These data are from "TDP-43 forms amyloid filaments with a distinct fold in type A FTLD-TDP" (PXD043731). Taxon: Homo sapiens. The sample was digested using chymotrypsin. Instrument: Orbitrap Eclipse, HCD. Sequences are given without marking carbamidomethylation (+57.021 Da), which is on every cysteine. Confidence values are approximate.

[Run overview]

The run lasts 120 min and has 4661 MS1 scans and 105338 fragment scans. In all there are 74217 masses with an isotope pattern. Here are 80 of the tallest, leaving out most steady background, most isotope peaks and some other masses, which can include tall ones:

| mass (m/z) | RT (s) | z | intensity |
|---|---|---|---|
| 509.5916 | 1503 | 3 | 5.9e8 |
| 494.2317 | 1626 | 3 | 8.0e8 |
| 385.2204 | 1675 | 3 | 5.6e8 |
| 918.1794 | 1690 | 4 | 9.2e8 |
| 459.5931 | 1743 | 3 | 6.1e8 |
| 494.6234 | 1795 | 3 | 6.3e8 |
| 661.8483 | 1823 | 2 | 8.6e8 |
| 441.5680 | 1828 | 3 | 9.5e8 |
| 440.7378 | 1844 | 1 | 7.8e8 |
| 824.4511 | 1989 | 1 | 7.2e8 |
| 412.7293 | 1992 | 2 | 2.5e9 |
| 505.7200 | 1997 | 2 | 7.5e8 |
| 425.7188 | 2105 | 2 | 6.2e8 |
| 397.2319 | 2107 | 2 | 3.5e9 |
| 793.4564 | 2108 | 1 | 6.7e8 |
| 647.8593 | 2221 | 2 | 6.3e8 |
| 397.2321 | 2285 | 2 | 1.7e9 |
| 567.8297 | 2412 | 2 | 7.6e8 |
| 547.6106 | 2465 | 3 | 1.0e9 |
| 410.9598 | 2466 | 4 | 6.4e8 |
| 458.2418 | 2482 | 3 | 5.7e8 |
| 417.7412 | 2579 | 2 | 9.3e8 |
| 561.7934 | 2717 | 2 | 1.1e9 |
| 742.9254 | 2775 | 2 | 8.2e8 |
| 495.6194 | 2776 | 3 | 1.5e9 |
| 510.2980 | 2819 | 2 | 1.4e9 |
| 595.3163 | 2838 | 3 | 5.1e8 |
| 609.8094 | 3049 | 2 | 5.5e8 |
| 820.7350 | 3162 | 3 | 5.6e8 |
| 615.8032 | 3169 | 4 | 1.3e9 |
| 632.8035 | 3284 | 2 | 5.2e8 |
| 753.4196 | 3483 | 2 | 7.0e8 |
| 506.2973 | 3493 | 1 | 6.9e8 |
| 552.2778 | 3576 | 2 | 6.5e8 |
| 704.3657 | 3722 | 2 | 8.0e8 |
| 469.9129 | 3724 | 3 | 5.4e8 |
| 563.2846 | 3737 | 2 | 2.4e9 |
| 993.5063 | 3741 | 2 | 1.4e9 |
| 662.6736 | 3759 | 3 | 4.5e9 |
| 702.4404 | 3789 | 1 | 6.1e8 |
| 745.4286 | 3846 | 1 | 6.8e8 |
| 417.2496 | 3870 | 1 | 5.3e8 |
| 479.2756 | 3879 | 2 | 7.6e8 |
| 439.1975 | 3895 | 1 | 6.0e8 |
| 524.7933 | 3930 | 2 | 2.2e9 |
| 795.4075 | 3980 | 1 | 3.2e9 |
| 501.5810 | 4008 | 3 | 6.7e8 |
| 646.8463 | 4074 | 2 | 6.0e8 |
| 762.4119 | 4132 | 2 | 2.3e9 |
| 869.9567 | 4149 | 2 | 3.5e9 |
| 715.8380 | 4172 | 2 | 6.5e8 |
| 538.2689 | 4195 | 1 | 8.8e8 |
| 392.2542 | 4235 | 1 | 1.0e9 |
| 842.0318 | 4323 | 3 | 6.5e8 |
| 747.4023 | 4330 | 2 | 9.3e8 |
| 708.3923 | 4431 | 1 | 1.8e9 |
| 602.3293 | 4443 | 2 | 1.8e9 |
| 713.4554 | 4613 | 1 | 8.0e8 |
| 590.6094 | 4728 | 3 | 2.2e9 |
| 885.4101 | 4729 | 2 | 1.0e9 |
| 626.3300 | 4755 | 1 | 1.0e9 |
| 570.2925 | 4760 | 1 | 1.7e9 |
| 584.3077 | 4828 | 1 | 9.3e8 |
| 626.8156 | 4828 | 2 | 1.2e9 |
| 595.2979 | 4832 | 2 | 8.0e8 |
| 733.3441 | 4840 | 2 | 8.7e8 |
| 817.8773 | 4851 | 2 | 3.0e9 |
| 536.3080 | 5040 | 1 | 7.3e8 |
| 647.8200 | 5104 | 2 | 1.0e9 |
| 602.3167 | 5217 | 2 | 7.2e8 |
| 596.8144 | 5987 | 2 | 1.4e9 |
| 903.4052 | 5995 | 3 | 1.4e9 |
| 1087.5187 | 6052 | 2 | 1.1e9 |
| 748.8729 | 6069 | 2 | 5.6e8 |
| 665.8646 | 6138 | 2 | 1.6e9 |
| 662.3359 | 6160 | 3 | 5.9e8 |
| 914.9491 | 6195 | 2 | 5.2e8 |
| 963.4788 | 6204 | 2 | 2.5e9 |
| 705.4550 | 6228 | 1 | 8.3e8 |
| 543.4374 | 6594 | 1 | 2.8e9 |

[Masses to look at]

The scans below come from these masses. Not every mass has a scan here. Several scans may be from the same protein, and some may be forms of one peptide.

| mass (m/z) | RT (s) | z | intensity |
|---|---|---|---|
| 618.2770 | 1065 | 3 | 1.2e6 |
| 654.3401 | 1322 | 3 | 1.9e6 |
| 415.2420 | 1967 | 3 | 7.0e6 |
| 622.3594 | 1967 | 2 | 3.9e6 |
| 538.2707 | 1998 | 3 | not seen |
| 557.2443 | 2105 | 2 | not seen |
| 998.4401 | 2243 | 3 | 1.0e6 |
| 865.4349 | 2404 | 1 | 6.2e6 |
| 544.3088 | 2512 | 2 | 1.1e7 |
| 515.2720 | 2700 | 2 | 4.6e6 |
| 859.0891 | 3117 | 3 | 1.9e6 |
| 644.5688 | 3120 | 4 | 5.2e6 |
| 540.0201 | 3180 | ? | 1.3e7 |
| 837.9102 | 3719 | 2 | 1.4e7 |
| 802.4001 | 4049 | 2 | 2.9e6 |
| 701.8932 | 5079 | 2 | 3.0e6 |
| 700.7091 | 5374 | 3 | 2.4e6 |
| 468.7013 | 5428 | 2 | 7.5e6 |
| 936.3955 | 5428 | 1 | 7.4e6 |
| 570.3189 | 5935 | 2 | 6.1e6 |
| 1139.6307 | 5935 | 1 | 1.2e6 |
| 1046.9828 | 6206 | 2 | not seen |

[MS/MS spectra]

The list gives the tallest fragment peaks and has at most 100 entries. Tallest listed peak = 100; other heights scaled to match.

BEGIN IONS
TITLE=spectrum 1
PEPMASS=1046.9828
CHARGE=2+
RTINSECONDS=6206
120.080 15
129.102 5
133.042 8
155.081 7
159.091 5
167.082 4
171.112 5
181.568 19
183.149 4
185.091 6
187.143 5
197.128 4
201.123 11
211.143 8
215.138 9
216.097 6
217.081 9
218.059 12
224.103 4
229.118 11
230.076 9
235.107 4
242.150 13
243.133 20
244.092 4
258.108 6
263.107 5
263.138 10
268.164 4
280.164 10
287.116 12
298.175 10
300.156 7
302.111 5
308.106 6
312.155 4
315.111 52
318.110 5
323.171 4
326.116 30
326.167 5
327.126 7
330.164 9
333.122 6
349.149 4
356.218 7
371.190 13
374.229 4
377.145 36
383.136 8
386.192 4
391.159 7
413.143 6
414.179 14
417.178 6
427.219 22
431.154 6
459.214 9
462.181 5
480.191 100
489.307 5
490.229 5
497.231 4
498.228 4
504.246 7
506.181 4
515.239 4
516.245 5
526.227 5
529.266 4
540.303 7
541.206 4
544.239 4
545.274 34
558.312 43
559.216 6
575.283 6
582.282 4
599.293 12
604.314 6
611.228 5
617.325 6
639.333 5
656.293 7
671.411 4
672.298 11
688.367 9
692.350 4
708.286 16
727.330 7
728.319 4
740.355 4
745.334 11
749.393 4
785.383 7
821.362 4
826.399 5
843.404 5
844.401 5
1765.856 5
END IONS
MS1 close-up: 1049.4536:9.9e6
Peak labels: 120.080 imm(F), 133.042 imm(C(cam)), 217.081 b2, 300.156 int. AVE, 308.106 y2-H2O, 312.155 b3-H2O, 315.111 int. PGC, 326.116 y2, 326.167 int. DLP, 330.164 b3, 371.190 int. AVEA, 383.136 y3, 459.214 b4, 462.181 y4-H2O, 480.191 y4, 611.228 y5, 656.293 b6-H2O, 708.286 y6, 727.330 b7-H2O, 745.334 b7, 821.362 y7, 826.399 b8-H2O, 844.401 b8
Ranking: {"SELESQAVEALDLPMPGCF": "99%"}
From: Disks large-associated protein 1 (DLGAP1, O14490)

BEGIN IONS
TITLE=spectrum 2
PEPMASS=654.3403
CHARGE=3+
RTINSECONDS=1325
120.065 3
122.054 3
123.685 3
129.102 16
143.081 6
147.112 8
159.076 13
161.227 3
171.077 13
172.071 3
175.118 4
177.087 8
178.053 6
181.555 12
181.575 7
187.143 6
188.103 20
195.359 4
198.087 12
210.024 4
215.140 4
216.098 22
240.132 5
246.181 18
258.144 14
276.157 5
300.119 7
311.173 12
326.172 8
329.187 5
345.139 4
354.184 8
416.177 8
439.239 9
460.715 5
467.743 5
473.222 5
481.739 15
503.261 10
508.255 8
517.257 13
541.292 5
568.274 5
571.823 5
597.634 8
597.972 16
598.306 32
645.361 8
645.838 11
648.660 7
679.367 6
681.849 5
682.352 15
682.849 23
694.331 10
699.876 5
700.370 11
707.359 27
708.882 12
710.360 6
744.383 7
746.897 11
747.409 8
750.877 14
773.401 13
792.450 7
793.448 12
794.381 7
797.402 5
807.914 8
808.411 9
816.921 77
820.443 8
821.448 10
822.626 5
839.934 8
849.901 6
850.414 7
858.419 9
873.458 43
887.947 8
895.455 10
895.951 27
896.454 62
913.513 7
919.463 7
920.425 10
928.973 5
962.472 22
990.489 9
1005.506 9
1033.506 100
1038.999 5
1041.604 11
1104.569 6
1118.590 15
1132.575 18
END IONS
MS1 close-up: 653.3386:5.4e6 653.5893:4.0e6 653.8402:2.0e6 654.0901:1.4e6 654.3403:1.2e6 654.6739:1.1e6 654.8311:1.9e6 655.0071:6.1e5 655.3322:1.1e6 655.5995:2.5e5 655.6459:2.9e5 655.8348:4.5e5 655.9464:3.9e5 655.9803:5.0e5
Peak labels: 129.102 y1-H2O, 147.112 y1, 188.103 a2, 198.087 b2-H2O, 216.098 b2, 246.181 y2, 311.173 b3-H2O, 345.139 int. SEQ, 416.177 int. SEQA, 648.660 precursor-NH3+++, 699.876 y13-H2O++, 700.370 y13-NH3++, 708.882 y13++, 773.401 y14++, 807.914 y15-H2O++, 808.411 y15-NH3++, 816.921 y15++, 849.901 b16-NH3++, 858.419 b16++, 873.458 y16++, 919.463 y8, 990.489 y9, 1118.590 y10
Ranking: {"NTISEQAVKASRSNNDVK": "99%"}
From: Disks large-associated protein 1 (DLGAP1, O14490)

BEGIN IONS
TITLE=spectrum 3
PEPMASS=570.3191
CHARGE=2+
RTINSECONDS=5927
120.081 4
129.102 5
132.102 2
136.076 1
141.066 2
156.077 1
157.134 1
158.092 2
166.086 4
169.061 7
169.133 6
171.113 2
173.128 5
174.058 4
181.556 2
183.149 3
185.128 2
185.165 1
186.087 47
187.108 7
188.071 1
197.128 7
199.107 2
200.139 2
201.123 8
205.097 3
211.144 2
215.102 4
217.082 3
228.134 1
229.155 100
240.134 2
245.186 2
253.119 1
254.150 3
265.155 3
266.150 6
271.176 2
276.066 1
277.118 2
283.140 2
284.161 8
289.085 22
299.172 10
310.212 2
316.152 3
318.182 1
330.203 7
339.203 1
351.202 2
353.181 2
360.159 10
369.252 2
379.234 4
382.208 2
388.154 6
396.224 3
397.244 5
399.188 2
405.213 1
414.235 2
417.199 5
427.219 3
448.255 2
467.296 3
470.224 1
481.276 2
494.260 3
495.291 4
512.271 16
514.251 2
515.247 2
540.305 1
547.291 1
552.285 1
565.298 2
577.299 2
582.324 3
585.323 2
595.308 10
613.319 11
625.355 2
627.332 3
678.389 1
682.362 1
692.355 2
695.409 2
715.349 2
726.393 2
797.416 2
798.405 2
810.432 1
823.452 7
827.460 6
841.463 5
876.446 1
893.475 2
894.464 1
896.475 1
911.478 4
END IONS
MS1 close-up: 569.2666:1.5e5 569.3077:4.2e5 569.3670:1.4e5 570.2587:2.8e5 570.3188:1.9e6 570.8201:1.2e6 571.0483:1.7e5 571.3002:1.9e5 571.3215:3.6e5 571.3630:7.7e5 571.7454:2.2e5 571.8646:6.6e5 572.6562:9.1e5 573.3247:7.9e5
Peak labels: 132.102 y1, 158.092 a2, 169.061 b2-NH3, 169.133 int. PV-CO, 171.113 int. TP-CO, 173.128 int. SL-CO, 186.087 b2, 187.108 int. VS, 197.128 int. PV, 199.107 int. TP, 200.139 int. NL-CO, 201.123 int. SL, 211.144 y2-H2O, 217.082 int. DT, 228.134 int. NL, 229.155 y2, 266.150 int. PVS-H2O, 271.176 a3, 284.161 int. PVS, 299.172 b3, 310.212 int. LPV, 316.152 int. SLD, 330.203 y3, 396.224 b4, 397.244 int. LPVS, 417.199 int. SLDT, 427.219 y4-H2O, 467.296 a5, 495.291 b5, 512.271 int. PVSLD, 540.305 y5-H2O, 565.298 b6-NH3, 582.324 b6, 613.319 int. PVSLDT, 627.332 y6-H2O, 678.389 b7-NH3, 695.409 b7, 810.432 b8, 823.452 y8-H2O, 841.463 y8, 893.475 b9-H2O, 894.464 b9-NH3, 911.478 b9
Ranking: {"ANLPVSLDTPL": "99%"}
From: Disks large-associated protein 1 (DLGAP1, O14490)

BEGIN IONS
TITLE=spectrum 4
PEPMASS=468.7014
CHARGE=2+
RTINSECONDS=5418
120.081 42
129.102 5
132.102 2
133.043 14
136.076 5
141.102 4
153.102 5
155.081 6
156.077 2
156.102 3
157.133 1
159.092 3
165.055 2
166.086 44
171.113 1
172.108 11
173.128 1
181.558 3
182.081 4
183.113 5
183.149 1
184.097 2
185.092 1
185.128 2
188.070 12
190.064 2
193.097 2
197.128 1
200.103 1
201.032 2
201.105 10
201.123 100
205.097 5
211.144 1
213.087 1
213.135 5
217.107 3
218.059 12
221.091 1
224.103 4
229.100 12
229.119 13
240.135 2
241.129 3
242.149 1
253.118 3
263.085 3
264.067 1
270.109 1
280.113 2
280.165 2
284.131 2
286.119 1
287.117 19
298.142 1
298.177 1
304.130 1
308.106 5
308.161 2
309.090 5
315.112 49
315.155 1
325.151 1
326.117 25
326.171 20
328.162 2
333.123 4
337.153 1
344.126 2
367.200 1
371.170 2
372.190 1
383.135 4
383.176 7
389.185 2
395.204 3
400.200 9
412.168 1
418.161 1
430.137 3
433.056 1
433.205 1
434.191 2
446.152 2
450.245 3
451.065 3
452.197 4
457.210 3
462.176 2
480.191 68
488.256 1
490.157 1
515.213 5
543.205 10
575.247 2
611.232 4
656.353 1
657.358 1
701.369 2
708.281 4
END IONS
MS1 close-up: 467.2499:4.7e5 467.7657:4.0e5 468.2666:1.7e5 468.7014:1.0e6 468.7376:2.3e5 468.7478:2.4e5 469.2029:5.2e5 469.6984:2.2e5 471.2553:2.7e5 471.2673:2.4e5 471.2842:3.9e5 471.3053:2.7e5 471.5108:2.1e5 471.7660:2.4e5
Relative to scan 1, this peptide measures about 1156.56 Da lighter. Recurring here: scan 1's y2, y3, y4, y5 and y6.
Peak labels: 120.081 imm(F), 133.043 imm(C(cam)), 155.081 int. PG, 166.086 y1, 183.149 int. LP-CO, 190.064 int. GC-CO, 201.105 int. PM-CO, 201.123 a2, 211.144 int. LP, 218.059 int. GC, 229.100 int. PM, 229.119 b2, 286.119 int. MPG, 298.177 a3, 308.106 y2-H2O, 308.161 b3-H2O, 315.112 int. PGC, 326.117 y2, 326.171 b3, 383.135 y3, 383.176 int. PMPG, 446.152 int. MPGC, 457.210 b4, 480.191 y4, 543.205 int. PMPGC, 611.232 y5, 708.281 y6
Ranking: {"DLPMPGCF": "99%"}
From: Disks large-associated protein 1 (DLGAP1, O14490)

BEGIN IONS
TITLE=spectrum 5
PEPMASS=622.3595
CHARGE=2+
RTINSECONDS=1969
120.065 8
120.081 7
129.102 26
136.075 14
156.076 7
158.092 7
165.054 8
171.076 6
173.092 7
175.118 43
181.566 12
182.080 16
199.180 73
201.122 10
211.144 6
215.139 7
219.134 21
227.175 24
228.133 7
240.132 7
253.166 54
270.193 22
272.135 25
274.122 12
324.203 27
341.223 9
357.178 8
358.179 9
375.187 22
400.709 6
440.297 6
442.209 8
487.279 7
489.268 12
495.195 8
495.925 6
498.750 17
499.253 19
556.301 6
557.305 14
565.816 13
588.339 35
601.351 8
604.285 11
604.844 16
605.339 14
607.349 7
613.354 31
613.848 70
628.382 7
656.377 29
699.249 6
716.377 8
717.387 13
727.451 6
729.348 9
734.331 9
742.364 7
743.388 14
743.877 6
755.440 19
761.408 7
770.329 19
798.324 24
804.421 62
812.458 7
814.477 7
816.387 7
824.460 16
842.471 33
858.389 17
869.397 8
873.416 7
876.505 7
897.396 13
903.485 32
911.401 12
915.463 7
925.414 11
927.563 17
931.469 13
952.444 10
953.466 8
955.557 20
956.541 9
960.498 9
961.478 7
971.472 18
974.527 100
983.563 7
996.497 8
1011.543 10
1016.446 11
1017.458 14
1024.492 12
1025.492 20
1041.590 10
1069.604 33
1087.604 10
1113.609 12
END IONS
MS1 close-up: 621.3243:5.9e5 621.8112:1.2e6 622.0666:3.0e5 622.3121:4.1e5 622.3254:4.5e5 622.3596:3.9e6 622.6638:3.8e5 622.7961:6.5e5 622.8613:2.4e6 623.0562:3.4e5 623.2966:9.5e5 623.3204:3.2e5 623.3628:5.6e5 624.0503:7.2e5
Peak labels: 158.092 y1-NH3, 175.118 y1, 201.122 int. SI, 228.133 int. IN, 253.166 b2-NH3, 270.193 b2, 272.135 y2-NH3, 324.203 b3-NH3, 341.223 b3, 440.297 b4, 489.268 y4, 557.305 y10-NH3++, 565.816 y10++, 588.339 y5, 613.354 precursor-H2O++, 613.848 precursor-NH3++, 656.377 b6, 717.387 y6, 755.440 b7, 804.421 y7, 814.477 a8, 824.460 b8-H2O, 842.471 b8, 903.485 y8, 927.563 a9, 955.557 b9, 974.527 y9, 1069.604 b10, 1113.609 y10-NH3
Ranking: {"LRAVSEVSINR": "99%"}
From: Disks large-associated protein 1 (DLGAP1, O14490)

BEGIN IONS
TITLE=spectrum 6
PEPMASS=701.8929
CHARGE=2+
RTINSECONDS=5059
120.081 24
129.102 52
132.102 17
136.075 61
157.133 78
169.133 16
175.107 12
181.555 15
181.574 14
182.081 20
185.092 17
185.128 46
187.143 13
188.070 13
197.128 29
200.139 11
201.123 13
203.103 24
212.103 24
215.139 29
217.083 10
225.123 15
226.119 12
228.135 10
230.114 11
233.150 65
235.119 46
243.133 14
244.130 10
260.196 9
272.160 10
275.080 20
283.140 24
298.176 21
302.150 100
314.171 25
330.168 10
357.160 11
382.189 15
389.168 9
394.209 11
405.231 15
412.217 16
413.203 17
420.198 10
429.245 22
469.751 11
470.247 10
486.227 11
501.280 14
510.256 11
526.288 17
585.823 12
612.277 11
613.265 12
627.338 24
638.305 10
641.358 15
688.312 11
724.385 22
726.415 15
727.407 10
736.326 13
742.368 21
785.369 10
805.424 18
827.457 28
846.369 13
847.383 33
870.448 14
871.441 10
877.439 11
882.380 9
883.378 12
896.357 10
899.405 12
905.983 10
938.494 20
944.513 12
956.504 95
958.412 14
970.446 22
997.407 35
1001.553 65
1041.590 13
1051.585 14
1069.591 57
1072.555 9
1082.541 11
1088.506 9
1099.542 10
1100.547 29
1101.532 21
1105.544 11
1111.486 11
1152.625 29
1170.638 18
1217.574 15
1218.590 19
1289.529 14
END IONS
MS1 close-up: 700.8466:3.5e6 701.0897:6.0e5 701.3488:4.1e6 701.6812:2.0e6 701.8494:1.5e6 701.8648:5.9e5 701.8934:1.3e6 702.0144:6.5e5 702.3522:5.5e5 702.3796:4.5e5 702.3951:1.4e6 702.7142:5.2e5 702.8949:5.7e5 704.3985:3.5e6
Peak labels: 132.102 y1, 200.139 b2, 215.139 y2-H2O, 233.150 y2, 298.176 int. PSL, 405.231 b8-H2O++, 412.217 b4-NH3, 429.245 b4, 469.751 b9-H2O++, 470.247 b9-NH3++, 585.823 b11++, 627.338 b12-H2O++, 726.415 b7, 827.457 b8, 938.494 b9-H2O, 956.504 b9, 1041.590 a10, 1051.585 b10-H2O, 1069.591 b10, 1152.625 b11-H2O, 1170.638 b11
Ranking: {"KATQPSLTELTTL": "99%"}
From: Disks large-associated protein 1 (DLGAP1, O14490)

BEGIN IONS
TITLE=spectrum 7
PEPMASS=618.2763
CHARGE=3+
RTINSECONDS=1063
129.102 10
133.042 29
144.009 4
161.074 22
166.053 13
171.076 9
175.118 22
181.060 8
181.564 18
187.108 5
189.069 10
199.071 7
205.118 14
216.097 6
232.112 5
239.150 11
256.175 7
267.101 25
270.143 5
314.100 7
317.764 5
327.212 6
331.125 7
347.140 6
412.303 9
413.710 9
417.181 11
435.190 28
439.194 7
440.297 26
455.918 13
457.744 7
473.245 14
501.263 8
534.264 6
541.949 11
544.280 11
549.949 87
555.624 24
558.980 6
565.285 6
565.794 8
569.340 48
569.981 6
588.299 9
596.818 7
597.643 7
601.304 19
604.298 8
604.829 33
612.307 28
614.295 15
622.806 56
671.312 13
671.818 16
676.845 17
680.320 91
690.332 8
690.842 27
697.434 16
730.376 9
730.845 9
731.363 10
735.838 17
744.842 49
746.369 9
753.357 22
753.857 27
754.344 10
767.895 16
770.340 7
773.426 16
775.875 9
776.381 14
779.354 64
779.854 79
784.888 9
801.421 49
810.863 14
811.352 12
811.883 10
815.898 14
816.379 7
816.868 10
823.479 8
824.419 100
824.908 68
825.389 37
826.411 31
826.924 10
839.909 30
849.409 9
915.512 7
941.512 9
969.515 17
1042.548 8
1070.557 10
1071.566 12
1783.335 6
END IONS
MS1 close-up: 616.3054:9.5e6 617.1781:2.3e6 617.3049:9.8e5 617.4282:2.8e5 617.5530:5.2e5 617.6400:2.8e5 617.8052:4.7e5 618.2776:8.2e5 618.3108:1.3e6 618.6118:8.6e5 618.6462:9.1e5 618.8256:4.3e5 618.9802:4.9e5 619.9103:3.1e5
Peak labels: 133.042 imm(C(cam)), 187.108 y2-H2O, 205.118 y2, 239.150 b2-NH3, 256.175 b2, 327.212 b3, 331.125 int. SQD, 347.140 y3-H2O, 412.303 a4, 440.297 b4, 457.744 b8++, 501.263 b9++, 565.285 b10++, 569.340 b5, 614.295 b11-NH3++, 622.806 b11++, 671.312 b12-H2O++, 671.818 b12-H2O++ 13C, 680.320 b12++, 697.434 b6, 735.838 b13-H2O++, 744.842 b13++
Ranking: {"VRAIEKGCSQDDECVS": "99%"}
From: Disks large-associated protein 1 (DLGAP1, O14490)

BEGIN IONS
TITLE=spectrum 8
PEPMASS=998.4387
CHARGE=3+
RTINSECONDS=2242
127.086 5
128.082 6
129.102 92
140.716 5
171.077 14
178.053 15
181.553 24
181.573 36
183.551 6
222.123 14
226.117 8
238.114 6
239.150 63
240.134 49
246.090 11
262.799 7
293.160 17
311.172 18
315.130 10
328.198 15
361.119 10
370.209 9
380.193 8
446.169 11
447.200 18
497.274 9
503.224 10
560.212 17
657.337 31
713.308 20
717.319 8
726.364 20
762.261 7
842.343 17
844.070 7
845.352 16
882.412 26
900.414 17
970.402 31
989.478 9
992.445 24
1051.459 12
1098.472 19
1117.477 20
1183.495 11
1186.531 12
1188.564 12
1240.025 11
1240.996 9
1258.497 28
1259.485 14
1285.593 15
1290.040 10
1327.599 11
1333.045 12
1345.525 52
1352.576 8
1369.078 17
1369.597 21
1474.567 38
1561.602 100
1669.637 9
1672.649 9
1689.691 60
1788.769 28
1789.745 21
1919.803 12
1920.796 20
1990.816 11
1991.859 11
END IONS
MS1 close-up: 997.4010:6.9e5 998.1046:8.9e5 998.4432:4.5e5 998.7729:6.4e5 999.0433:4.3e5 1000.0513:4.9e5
Peak labels: 239.150 b2-H2O, 240.134 b2-NH3, 246.090 int. NM, 311.172 b3-NH3, 315.130 int. DQA, 328.198 b3, 361.119 int. NMD, 380.193 b7++, 446.169 int. MDQA, 497.274 b5-NH3, 713.308 y5, 842.343 y6, 845.352 y13++, 970.402 y7, 992.445 precursor-NH3+++, 1051.459 y17-NH3++, 1098.472 y8, 1117.477 y18++, 1186.531 b11-H2O, 1240.025 y20++, 1258.497 y9, 1285.593 b12-H2O, 1333.045 y22++, 1345.525 y10, 1474.567 y11, 1561.602 y12, 1672.649 y13-NH3, 1689.691 y13, 1788.769 y14, 1919.803 y15, 1920.796 y15 13C, 1990.816 y16
Ranking: {"QKASVNMDQAMVKSESCQQERSCQY at M+1": "99%"}
From: Disks large-associated protein 1 (DLGAP1, O14490)

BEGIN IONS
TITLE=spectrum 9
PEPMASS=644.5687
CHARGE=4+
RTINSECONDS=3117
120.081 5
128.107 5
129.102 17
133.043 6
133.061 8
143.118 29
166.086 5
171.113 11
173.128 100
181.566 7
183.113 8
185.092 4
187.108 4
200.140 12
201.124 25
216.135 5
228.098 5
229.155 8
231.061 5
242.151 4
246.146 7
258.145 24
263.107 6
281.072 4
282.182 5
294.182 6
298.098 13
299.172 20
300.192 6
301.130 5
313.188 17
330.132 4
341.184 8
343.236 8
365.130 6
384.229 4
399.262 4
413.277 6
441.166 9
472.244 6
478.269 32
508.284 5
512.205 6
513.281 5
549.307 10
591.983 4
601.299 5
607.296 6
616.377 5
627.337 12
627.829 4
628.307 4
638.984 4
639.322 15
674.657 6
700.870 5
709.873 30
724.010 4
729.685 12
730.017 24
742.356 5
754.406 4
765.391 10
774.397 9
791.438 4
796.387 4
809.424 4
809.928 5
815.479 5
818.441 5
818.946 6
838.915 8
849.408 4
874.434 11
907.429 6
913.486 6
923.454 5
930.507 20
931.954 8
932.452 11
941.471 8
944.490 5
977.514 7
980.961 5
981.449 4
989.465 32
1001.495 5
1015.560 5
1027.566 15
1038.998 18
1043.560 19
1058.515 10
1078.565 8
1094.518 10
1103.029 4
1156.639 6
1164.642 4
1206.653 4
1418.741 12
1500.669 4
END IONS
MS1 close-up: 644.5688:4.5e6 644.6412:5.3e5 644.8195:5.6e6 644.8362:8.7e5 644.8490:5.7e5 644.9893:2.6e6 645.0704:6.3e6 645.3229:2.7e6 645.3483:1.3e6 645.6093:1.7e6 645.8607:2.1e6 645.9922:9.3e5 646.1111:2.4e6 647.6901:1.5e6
Peak labels: 120.081 imm(F), 143.118 int. IG-CO, 166.086 y1, 171.113 int. IG, 173.128 a2, 183.113 b2-H2O, 185.092 int. PS, 200.140 int. KA, 201.124 b2, 216.135 int. SK, 231.061 int. DD, 242.151 int. IQ, 258.145 b3, 294.182 y2, 299.172 int. GIQ, 313.188 int. PSK, 330.132 int. VDD, 341.184 int. PDK, 384.229 int. KAPS, 478.269 y4, 549.307 y5, 700.870 y13-H2O++, 709.873 y13++, 765.391 y14-H2O++, 774.397 y14++, 791.438 y7, 838.915 y15++, 874.434 y16++, 931.954 y17++, 932.452 y17++ 13C, 977.514 y9, 980.961 y18-NH3++, 989.465 y18++, 1038.998 y19++, 1078.565 y10, 1094.518 y20-NH3++, 1103.029 y20++, 1206.653 y11, 1418.741 y13
Ranking: {"SIGIQVDDAEEPDKTGENKAPSKF": "99%"}
From: Disks large-associated protein 1 (DLGAP1, O14490)

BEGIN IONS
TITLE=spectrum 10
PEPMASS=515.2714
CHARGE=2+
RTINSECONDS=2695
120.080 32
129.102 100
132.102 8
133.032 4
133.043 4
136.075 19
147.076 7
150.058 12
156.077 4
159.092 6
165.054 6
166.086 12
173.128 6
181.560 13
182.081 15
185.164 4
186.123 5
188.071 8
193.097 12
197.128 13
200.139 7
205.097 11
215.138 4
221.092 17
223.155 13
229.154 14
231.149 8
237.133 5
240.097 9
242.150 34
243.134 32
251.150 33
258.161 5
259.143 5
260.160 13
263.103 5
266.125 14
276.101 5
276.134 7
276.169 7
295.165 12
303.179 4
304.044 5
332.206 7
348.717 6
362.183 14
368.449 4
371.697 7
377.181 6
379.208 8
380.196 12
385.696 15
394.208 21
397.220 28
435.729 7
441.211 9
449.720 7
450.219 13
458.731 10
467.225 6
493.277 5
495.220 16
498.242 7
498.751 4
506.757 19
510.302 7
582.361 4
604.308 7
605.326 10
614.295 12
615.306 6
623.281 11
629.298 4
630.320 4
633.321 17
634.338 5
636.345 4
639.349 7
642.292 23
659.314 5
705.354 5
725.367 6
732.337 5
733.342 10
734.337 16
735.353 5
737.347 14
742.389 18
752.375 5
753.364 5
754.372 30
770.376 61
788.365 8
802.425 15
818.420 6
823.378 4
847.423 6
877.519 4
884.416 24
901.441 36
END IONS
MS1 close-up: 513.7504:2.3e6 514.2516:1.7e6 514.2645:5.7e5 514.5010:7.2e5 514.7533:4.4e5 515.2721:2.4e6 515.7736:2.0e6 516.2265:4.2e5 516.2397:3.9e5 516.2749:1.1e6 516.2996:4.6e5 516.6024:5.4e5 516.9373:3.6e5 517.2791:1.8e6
Peak labels: 120.080 imm(F), 132.102 y1, 242.150 y2-H2O, 243.134 y2-NH3, 258.161 b2-H2O, 259.143 b2-NH3, 260.160 y2, 276.169 b2, 377.181 b6-NH3++, 379.208 y3-H2O, 380.196 y3-NH3, 385.696 b6++, 397.220 y3, 441.211 b7-NH3++, 449.720 b7++, 493.277 y4-NH3, 495.220 int. DELH, 506.757 precursor-NH3++, 510.302 y4, 605.326 a5, 615.306 b5-H2O, 633.321 b5, 639.349 y5, 737.347 y6-NH3, 742.389 a6, 752.375 b6-H2O, 753.364 b6-NH3, 754.372 y6, 770.376 b6, 884.416 y7-NH3, 901.441 y7
Ranking: {"KFDELHQL": "99%"}
From: Disks large-associated protein 1 (DLGAP1, O14490)

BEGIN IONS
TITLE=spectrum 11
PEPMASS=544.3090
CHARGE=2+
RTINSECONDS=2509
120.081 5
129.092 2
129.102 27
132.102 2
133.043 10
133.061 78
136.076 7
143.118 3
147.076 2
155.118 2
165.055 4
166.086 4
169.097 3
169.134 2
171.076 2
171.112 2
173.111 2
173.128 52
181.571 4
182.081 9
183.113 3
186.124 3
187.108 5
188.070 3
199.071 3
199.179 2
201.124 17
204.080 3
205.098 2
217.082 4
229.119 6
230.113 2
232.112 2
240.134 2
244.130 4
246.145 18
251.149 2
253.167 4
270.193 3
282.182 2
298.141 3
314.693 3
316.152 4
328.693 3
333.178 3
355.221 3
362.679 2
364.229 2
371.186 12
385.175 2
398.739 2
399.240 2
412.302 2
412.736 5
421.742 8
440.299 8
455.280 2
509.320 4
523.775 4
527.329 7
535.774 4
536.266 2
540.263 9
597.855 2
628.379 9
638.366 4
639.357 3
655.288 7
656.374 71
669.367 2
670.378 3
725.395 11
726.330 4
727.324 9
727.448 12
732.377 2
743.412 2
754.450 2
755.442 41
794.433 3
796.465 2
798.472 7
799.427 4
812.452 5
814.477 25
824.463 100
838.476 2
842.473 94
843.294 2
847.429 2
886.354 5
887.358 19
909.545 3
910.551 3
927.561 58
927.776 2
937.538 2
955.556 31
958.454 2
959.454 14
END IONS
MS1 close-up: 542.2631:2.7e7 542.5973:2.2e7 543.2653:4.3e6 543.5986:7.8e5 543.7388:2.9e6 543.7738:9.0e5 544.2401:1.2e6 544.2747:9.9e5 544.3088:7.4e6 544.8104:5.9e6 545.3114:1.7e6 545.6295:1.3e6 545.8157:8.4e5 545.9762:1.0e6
Against scan 5, this peptide measures about 156.10 Da lighter. Recurring here: that scan's b2, b4, b6, b7, b8 and b9.
Peak labels: 133.061 y1, 143.118 int. AV-CO, 169.097 int. VS-H2O, 171.112 int. AV, 173.128 int. SI-CO, 183.113 int. SI-H2O, 187.108 int. VS, 199.071 int. SE-H2O, 201.124 int. SI, 217.082 int. SE, 229.119 y2-NH3, 246.145 y2, 253.167 b2-NH3, 270.193 b2, 316.152 y3-NH3, 328.693 b6++, 333.178 y3, 412.302 a4, 412.736 b8-H2O++, 421.742 b8++, 440.299 b4, 509.320 b5-H2O, 527.329 b5, 628.379 a6, 638.366 b6-H2O, 656.374 b6, 727.448 a7, 755.442 b7, 814.477 a8, 824.463 b8-H2O, 842.473 b8, 927.561 a9, 955.556 b9
Ranking: {"LRAVSEVSIN": "99%"}
From: Disks large-associated protein 1 (DLGAP1, O14490)

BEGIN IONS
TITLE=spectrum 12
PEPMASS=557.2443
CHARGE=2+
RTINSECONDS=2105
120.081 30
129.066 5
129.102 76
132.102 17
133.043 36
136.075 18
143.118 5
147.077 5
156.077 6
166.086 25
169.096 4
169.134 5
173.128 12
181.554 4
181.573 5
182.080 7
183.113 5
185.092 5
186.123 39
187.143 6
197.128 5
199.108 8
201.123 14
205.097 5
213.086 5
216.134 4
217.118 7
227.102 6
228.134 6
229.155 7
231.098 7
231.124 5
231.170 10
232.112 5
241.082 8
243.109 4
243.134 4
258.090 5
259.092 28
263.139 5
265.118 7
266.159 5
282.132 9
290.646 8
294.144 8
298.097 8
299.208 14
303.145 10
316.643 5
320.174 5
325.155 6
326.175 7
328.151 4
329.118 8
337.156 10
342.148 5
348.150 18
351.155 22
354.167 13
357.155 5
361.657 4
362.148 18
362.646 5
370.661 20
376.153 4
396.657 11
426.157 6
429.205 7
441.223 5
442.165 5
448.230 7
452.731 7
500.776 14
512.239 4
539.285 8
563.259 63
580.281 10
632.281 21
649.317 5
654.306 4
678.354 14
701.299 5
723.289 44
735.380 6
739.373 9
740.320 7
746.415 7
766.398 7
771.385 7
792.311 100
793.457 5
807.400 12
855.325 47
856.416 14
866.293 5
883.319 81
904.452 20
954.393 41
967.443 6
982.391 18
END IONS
Peak labels: none made
Ranking: unassigned

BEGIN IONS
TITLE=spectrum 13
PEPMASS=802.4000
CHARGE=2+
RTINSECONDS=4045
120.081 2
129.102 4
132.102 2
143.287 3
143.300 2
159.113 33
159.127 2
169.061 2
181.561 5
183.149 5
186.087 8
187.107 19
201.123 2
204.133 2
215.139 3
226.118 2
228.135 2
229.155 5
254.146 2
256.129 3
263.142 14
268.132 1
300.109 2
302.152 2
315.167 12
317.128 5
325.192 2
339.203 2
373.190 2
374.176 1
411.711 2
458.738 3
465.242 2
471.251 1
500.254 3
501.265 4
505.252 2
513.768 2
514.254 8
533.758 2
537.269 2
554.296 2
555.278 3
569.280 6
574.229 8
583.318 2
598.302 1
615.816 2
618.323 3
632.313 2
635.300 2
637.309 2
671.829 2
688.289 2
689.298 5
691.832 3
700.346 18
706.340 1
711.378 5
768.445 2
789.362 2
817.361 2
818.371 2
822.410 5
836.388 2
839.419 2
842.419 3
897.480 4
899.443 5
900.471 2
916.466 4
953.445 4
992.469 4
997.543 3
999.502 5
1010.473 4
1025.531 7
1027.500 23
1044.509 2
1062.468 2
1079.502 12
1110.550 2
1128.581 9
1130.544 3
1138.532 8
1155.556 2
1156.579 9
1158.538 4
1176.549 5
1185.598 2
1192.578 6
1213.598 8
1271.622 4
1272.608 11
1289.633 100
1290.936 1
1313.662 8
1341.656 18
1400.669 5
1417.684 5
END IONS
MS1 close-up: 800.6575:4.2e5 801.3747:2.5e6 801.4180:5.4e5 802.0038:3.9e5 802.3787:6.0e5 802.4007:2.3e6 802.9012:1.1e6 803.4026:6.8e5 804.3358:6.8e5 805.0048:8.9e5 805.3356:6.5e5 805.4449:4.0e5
Peak labels: 132.102 y1, 159.113 a2, 186.087 int. GQ, 187.107 b2, 201.123 int. IS, 226.118 int. QP, 228.135 int. VQ, 263.142 y2, 315.167 b3, 317.128 int. QMG, 339.203 int. QPI, 373.190 y3-H2O, 374.176 y3-NH3, 583.318 int. PISRE, 598.302 b11-H2O++, 700.346 y12-H2O++, 711.378 int. PISREQ, 897.480 b8, 992.469 y8, 997.543 a9, 1025.531 b9, 1062.468 y9-NH3, 1079.502 y9, 1128.581 a10, 1156.579 b10, 1185.598 a11, 1192.578 y10, 1213.598 b11, 1271.622 y11-H2O, 1272.608 y11-NH3, 1289.633 y11, 1313.662 a12, 1341.656 b12, 1400.669 y12-NH3, 1417.684 y12
Ranking: {"SVQPISREQMGQML": "99%"}
From: Transcriptional regulator QRICH1 (QRICH1, Q2TAL8)

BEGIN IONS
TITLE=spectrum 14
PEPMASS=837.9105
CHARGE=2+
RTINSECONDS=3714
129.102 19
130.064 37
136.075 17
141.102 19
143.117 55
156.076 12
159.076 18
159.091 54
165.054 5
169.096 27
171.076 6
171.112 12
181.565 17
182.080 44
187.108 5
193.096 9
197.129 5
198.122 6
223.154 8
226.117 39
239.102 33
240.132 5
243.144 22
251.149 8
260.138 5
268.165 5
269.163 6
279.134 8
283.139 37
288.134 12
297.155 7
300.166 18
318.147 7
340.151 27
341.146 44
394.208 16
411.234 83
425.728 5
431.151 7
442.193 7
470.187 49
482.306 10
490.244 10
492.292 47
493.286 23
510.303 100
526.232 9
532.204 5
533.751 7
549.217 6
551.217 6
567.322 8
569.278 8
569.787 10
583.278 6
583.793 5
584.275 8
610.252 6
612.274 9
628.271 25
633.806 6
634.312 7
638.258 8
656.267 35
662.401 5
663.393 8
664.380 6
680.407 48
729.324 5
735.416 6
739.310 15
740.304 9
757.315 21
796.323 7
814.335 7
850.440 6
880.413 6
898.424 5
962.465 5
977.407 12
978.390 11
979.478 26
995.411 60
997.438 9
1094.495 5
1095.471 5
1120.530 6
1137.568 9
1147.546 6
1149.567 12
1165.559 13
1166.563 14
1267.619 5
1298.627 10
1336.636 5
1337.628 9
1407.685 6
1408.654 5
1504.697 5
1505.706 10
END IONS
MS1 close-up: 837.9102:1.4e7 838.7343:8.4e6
Peak labels: 136.075 imm(Y), 143.117 a2, 159.091 imm(W), 171.112 b2, 182.080 y1, 239.102 y2, 268.165 b3, 283.139 int. PAN, 340.151 y3, 341.146 int. PQD, 411.234 int. PANK, 470.187 int. PQDE, 510.303 int. PANKV, 526.232 y4, 532.204 int. DEWT, 656.267 int. PQDEW, 662.401 b7-H2O, 663.393 b7-NH3, 680.407 b7, 757.315 int. PQDEWT, 977.407 y8-H2O, 978.390 y8-NH3, 995.411 y8, 1094.495 y9, 1336.636 y11, 1504.697 y13, 1505.706 y13 13C
Ranking: {"GIPANKVPQDEWTGY": "99%"}
From: a variant or close relative of Disks large-associated protein 1 (DLGAP1, O14490)

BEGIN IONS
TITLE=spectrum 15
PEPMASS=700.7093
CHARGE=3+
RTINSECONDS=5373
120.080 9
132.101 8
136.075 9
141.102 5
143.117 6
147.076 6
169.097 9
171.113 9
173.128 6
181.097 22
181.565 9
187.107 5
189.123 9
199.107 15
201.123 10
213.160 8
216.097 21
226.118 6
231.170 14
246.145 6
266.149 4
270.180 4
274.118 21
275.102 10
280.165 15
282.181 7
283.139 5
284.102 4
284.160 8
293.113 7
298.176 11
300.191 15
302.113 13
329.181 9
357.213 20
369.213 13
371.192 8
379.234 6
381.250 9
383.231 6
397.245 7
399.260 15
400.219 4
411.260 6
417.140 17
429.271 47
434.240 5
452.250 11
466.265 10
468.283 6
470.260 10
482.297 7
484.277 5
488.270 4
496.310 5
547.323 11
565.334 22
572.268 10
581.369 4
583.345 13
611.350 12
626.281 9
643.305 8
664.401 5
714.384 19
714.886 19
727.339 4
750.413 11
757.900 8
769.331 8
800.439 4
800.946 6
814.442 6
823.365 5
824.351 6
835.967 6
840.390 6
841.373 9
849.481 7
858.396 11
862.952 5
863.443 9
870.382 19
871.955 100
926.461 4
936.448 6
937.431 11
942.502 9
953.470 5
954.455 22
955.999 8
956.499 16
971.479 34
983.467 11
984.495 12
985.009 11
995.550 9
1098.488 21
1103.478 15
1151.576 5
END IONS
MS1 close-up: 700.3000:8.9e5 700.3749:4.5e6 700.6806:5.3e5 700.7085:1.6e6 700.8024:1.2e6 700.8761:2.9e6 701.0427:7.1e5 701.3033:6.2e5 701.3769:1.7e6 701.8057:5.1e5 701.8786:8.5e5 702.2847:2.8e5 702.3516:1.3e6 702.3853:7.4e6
Peak labels: 132.101 y1, 171.113 y2-H2O, 189.123 y2, 357.213 y4, 714.384 b13++, 714.886 b13++ 13C, 757.900 b14++, 814.442 b15++, 862.952 b16-H2O++, 863.443 b16-NH3++, 871.955 b16++, 955.999 b18++, 956.499 b18++ 13C
Ranking: {"RAVSEVSINRSLDSLDPAGL at M+1": "90%"}
From: Disks large-associated protein 1 (DLGAP1, O14490)

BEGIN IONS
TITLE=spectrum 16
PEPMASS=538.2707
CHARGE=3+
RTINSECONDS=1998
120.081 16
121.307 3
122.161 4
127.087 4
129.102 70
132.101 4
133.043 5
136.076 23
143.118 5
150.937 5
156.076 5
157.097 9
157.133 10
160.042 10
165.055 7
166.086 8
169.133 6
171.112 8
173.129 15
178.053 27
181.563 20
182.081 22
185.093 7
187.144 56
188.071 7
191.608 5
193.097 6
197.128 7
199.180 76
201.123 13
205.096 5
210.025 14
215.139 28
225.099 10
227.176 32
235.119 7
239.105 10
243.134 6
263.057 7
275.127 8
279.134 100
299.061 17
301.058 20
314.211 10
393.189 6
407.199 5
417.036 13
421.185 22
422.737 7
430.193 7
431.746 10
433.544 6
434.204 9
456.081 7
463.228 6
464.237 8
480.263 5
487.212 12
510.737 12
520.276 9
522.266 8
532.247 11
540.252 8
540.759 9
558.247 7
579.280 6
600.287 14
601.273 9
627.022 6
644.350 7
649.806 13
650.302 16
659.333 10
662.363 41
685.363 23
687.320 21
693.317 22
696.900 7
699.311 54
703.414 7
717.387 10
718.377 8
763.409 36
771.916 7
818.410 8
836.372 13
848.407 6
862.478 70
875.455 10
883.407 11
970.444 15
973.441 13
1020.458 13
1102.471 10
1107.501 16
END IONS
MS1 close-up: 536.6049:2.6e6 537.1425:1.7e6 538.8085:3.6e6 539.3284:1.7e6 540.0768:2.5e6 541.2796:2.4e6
Peak labels: 136.076 imm(Y), 182.081 y1, 199.180 a2, 227.176 b2, 279.134 y2, 314.211 b3, 421.185 int. HPAD, 463.228 int. PVEH, 487.212 y8++, 600.287 int. PVEHH, 601.273 y10++, 649.806 y11++, 650.302 y11++ 13C, 693.317 y12++, 699.311 y6, 836.372 y7, 973.441 y8, 1102.471 y9
Ranking: {"LLSPVEHHPADHPY at M+1": "99%"}
From: Disks large-associated protein 1 (DLGAP1, O14490)

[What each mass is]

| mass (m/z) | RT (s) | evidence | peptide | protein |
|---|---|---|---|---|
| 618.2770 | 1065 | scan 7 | VRAIEKGCSQDDECVS | DLGAP1 |
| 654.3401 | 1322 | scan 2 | NTISEQAVKASRSNNDVK | DLGAP1 |
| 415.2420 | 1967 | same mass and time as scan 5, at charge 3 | LRAVSEVSINR | DLGAP1 |
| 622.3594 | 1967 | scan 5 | LRAVSEVSINR | DLGAP1 |
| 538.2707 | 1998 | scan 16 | LLSPVEHHPADHPY at M+1 | DLGAP1 |
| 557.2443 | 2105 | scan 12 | not assigned | - |
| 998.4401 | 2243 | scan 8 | QKASVNMDQAMVKSESCQQERSCQY at M+1 | DLGAP1 |
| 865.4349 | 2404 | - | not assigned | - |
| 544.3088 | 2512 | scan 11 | LRAVSEVSIN | DLGAP1 |
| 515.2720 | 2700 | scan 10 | KFDELHQL | DLGAP1 |
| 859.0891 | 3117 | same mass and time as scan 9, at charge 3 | SIGIQVDDAEEPDKTGENKAPSKF | DLGAP1 |
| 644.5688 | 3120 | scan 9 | SIGIQVDDAEEPDKTGENKAPSKF | DLGAP1 |
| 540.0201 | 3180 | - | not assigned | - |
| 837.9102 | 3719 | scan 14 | GIPANKVPQDEWTGY | a variant or close relative of DLGAP1 |
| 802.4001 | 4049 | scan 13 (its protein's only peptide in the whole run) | SVQPISREQMGQML | QRICH1 (rests on one peptide) |
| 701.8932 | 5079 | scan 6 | KATQPSLTELTTL | DLGAP1 |
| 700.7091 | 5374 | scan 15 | RAVSEVSINRSLDSLDPAGL at M+1 | DLGAP1 |
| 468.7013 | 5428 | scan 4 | DLPMPGCF | DLGAP1 |
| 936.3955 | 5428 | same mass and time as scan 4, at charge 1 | DLPMPGCF | DLGAP1 |
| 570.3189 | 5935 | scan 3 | ANLPVSLDTPL | DLGAP1 |
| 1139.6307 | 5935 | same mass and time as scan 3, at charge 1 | ANLPVSLDTPL | DLGAP1 |
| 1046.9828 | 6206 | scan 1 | SELESQAVEALDLPMPGCF | DLGAP1 |

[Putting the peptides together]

- Scans 1, 2, 3, 4, 5, 6, 7, 8, 9, 10, 11, 14, 15 and 16: 14 peptides of Disks large-associated protein 1 (DLGAP1, O14490) or of its close relatives.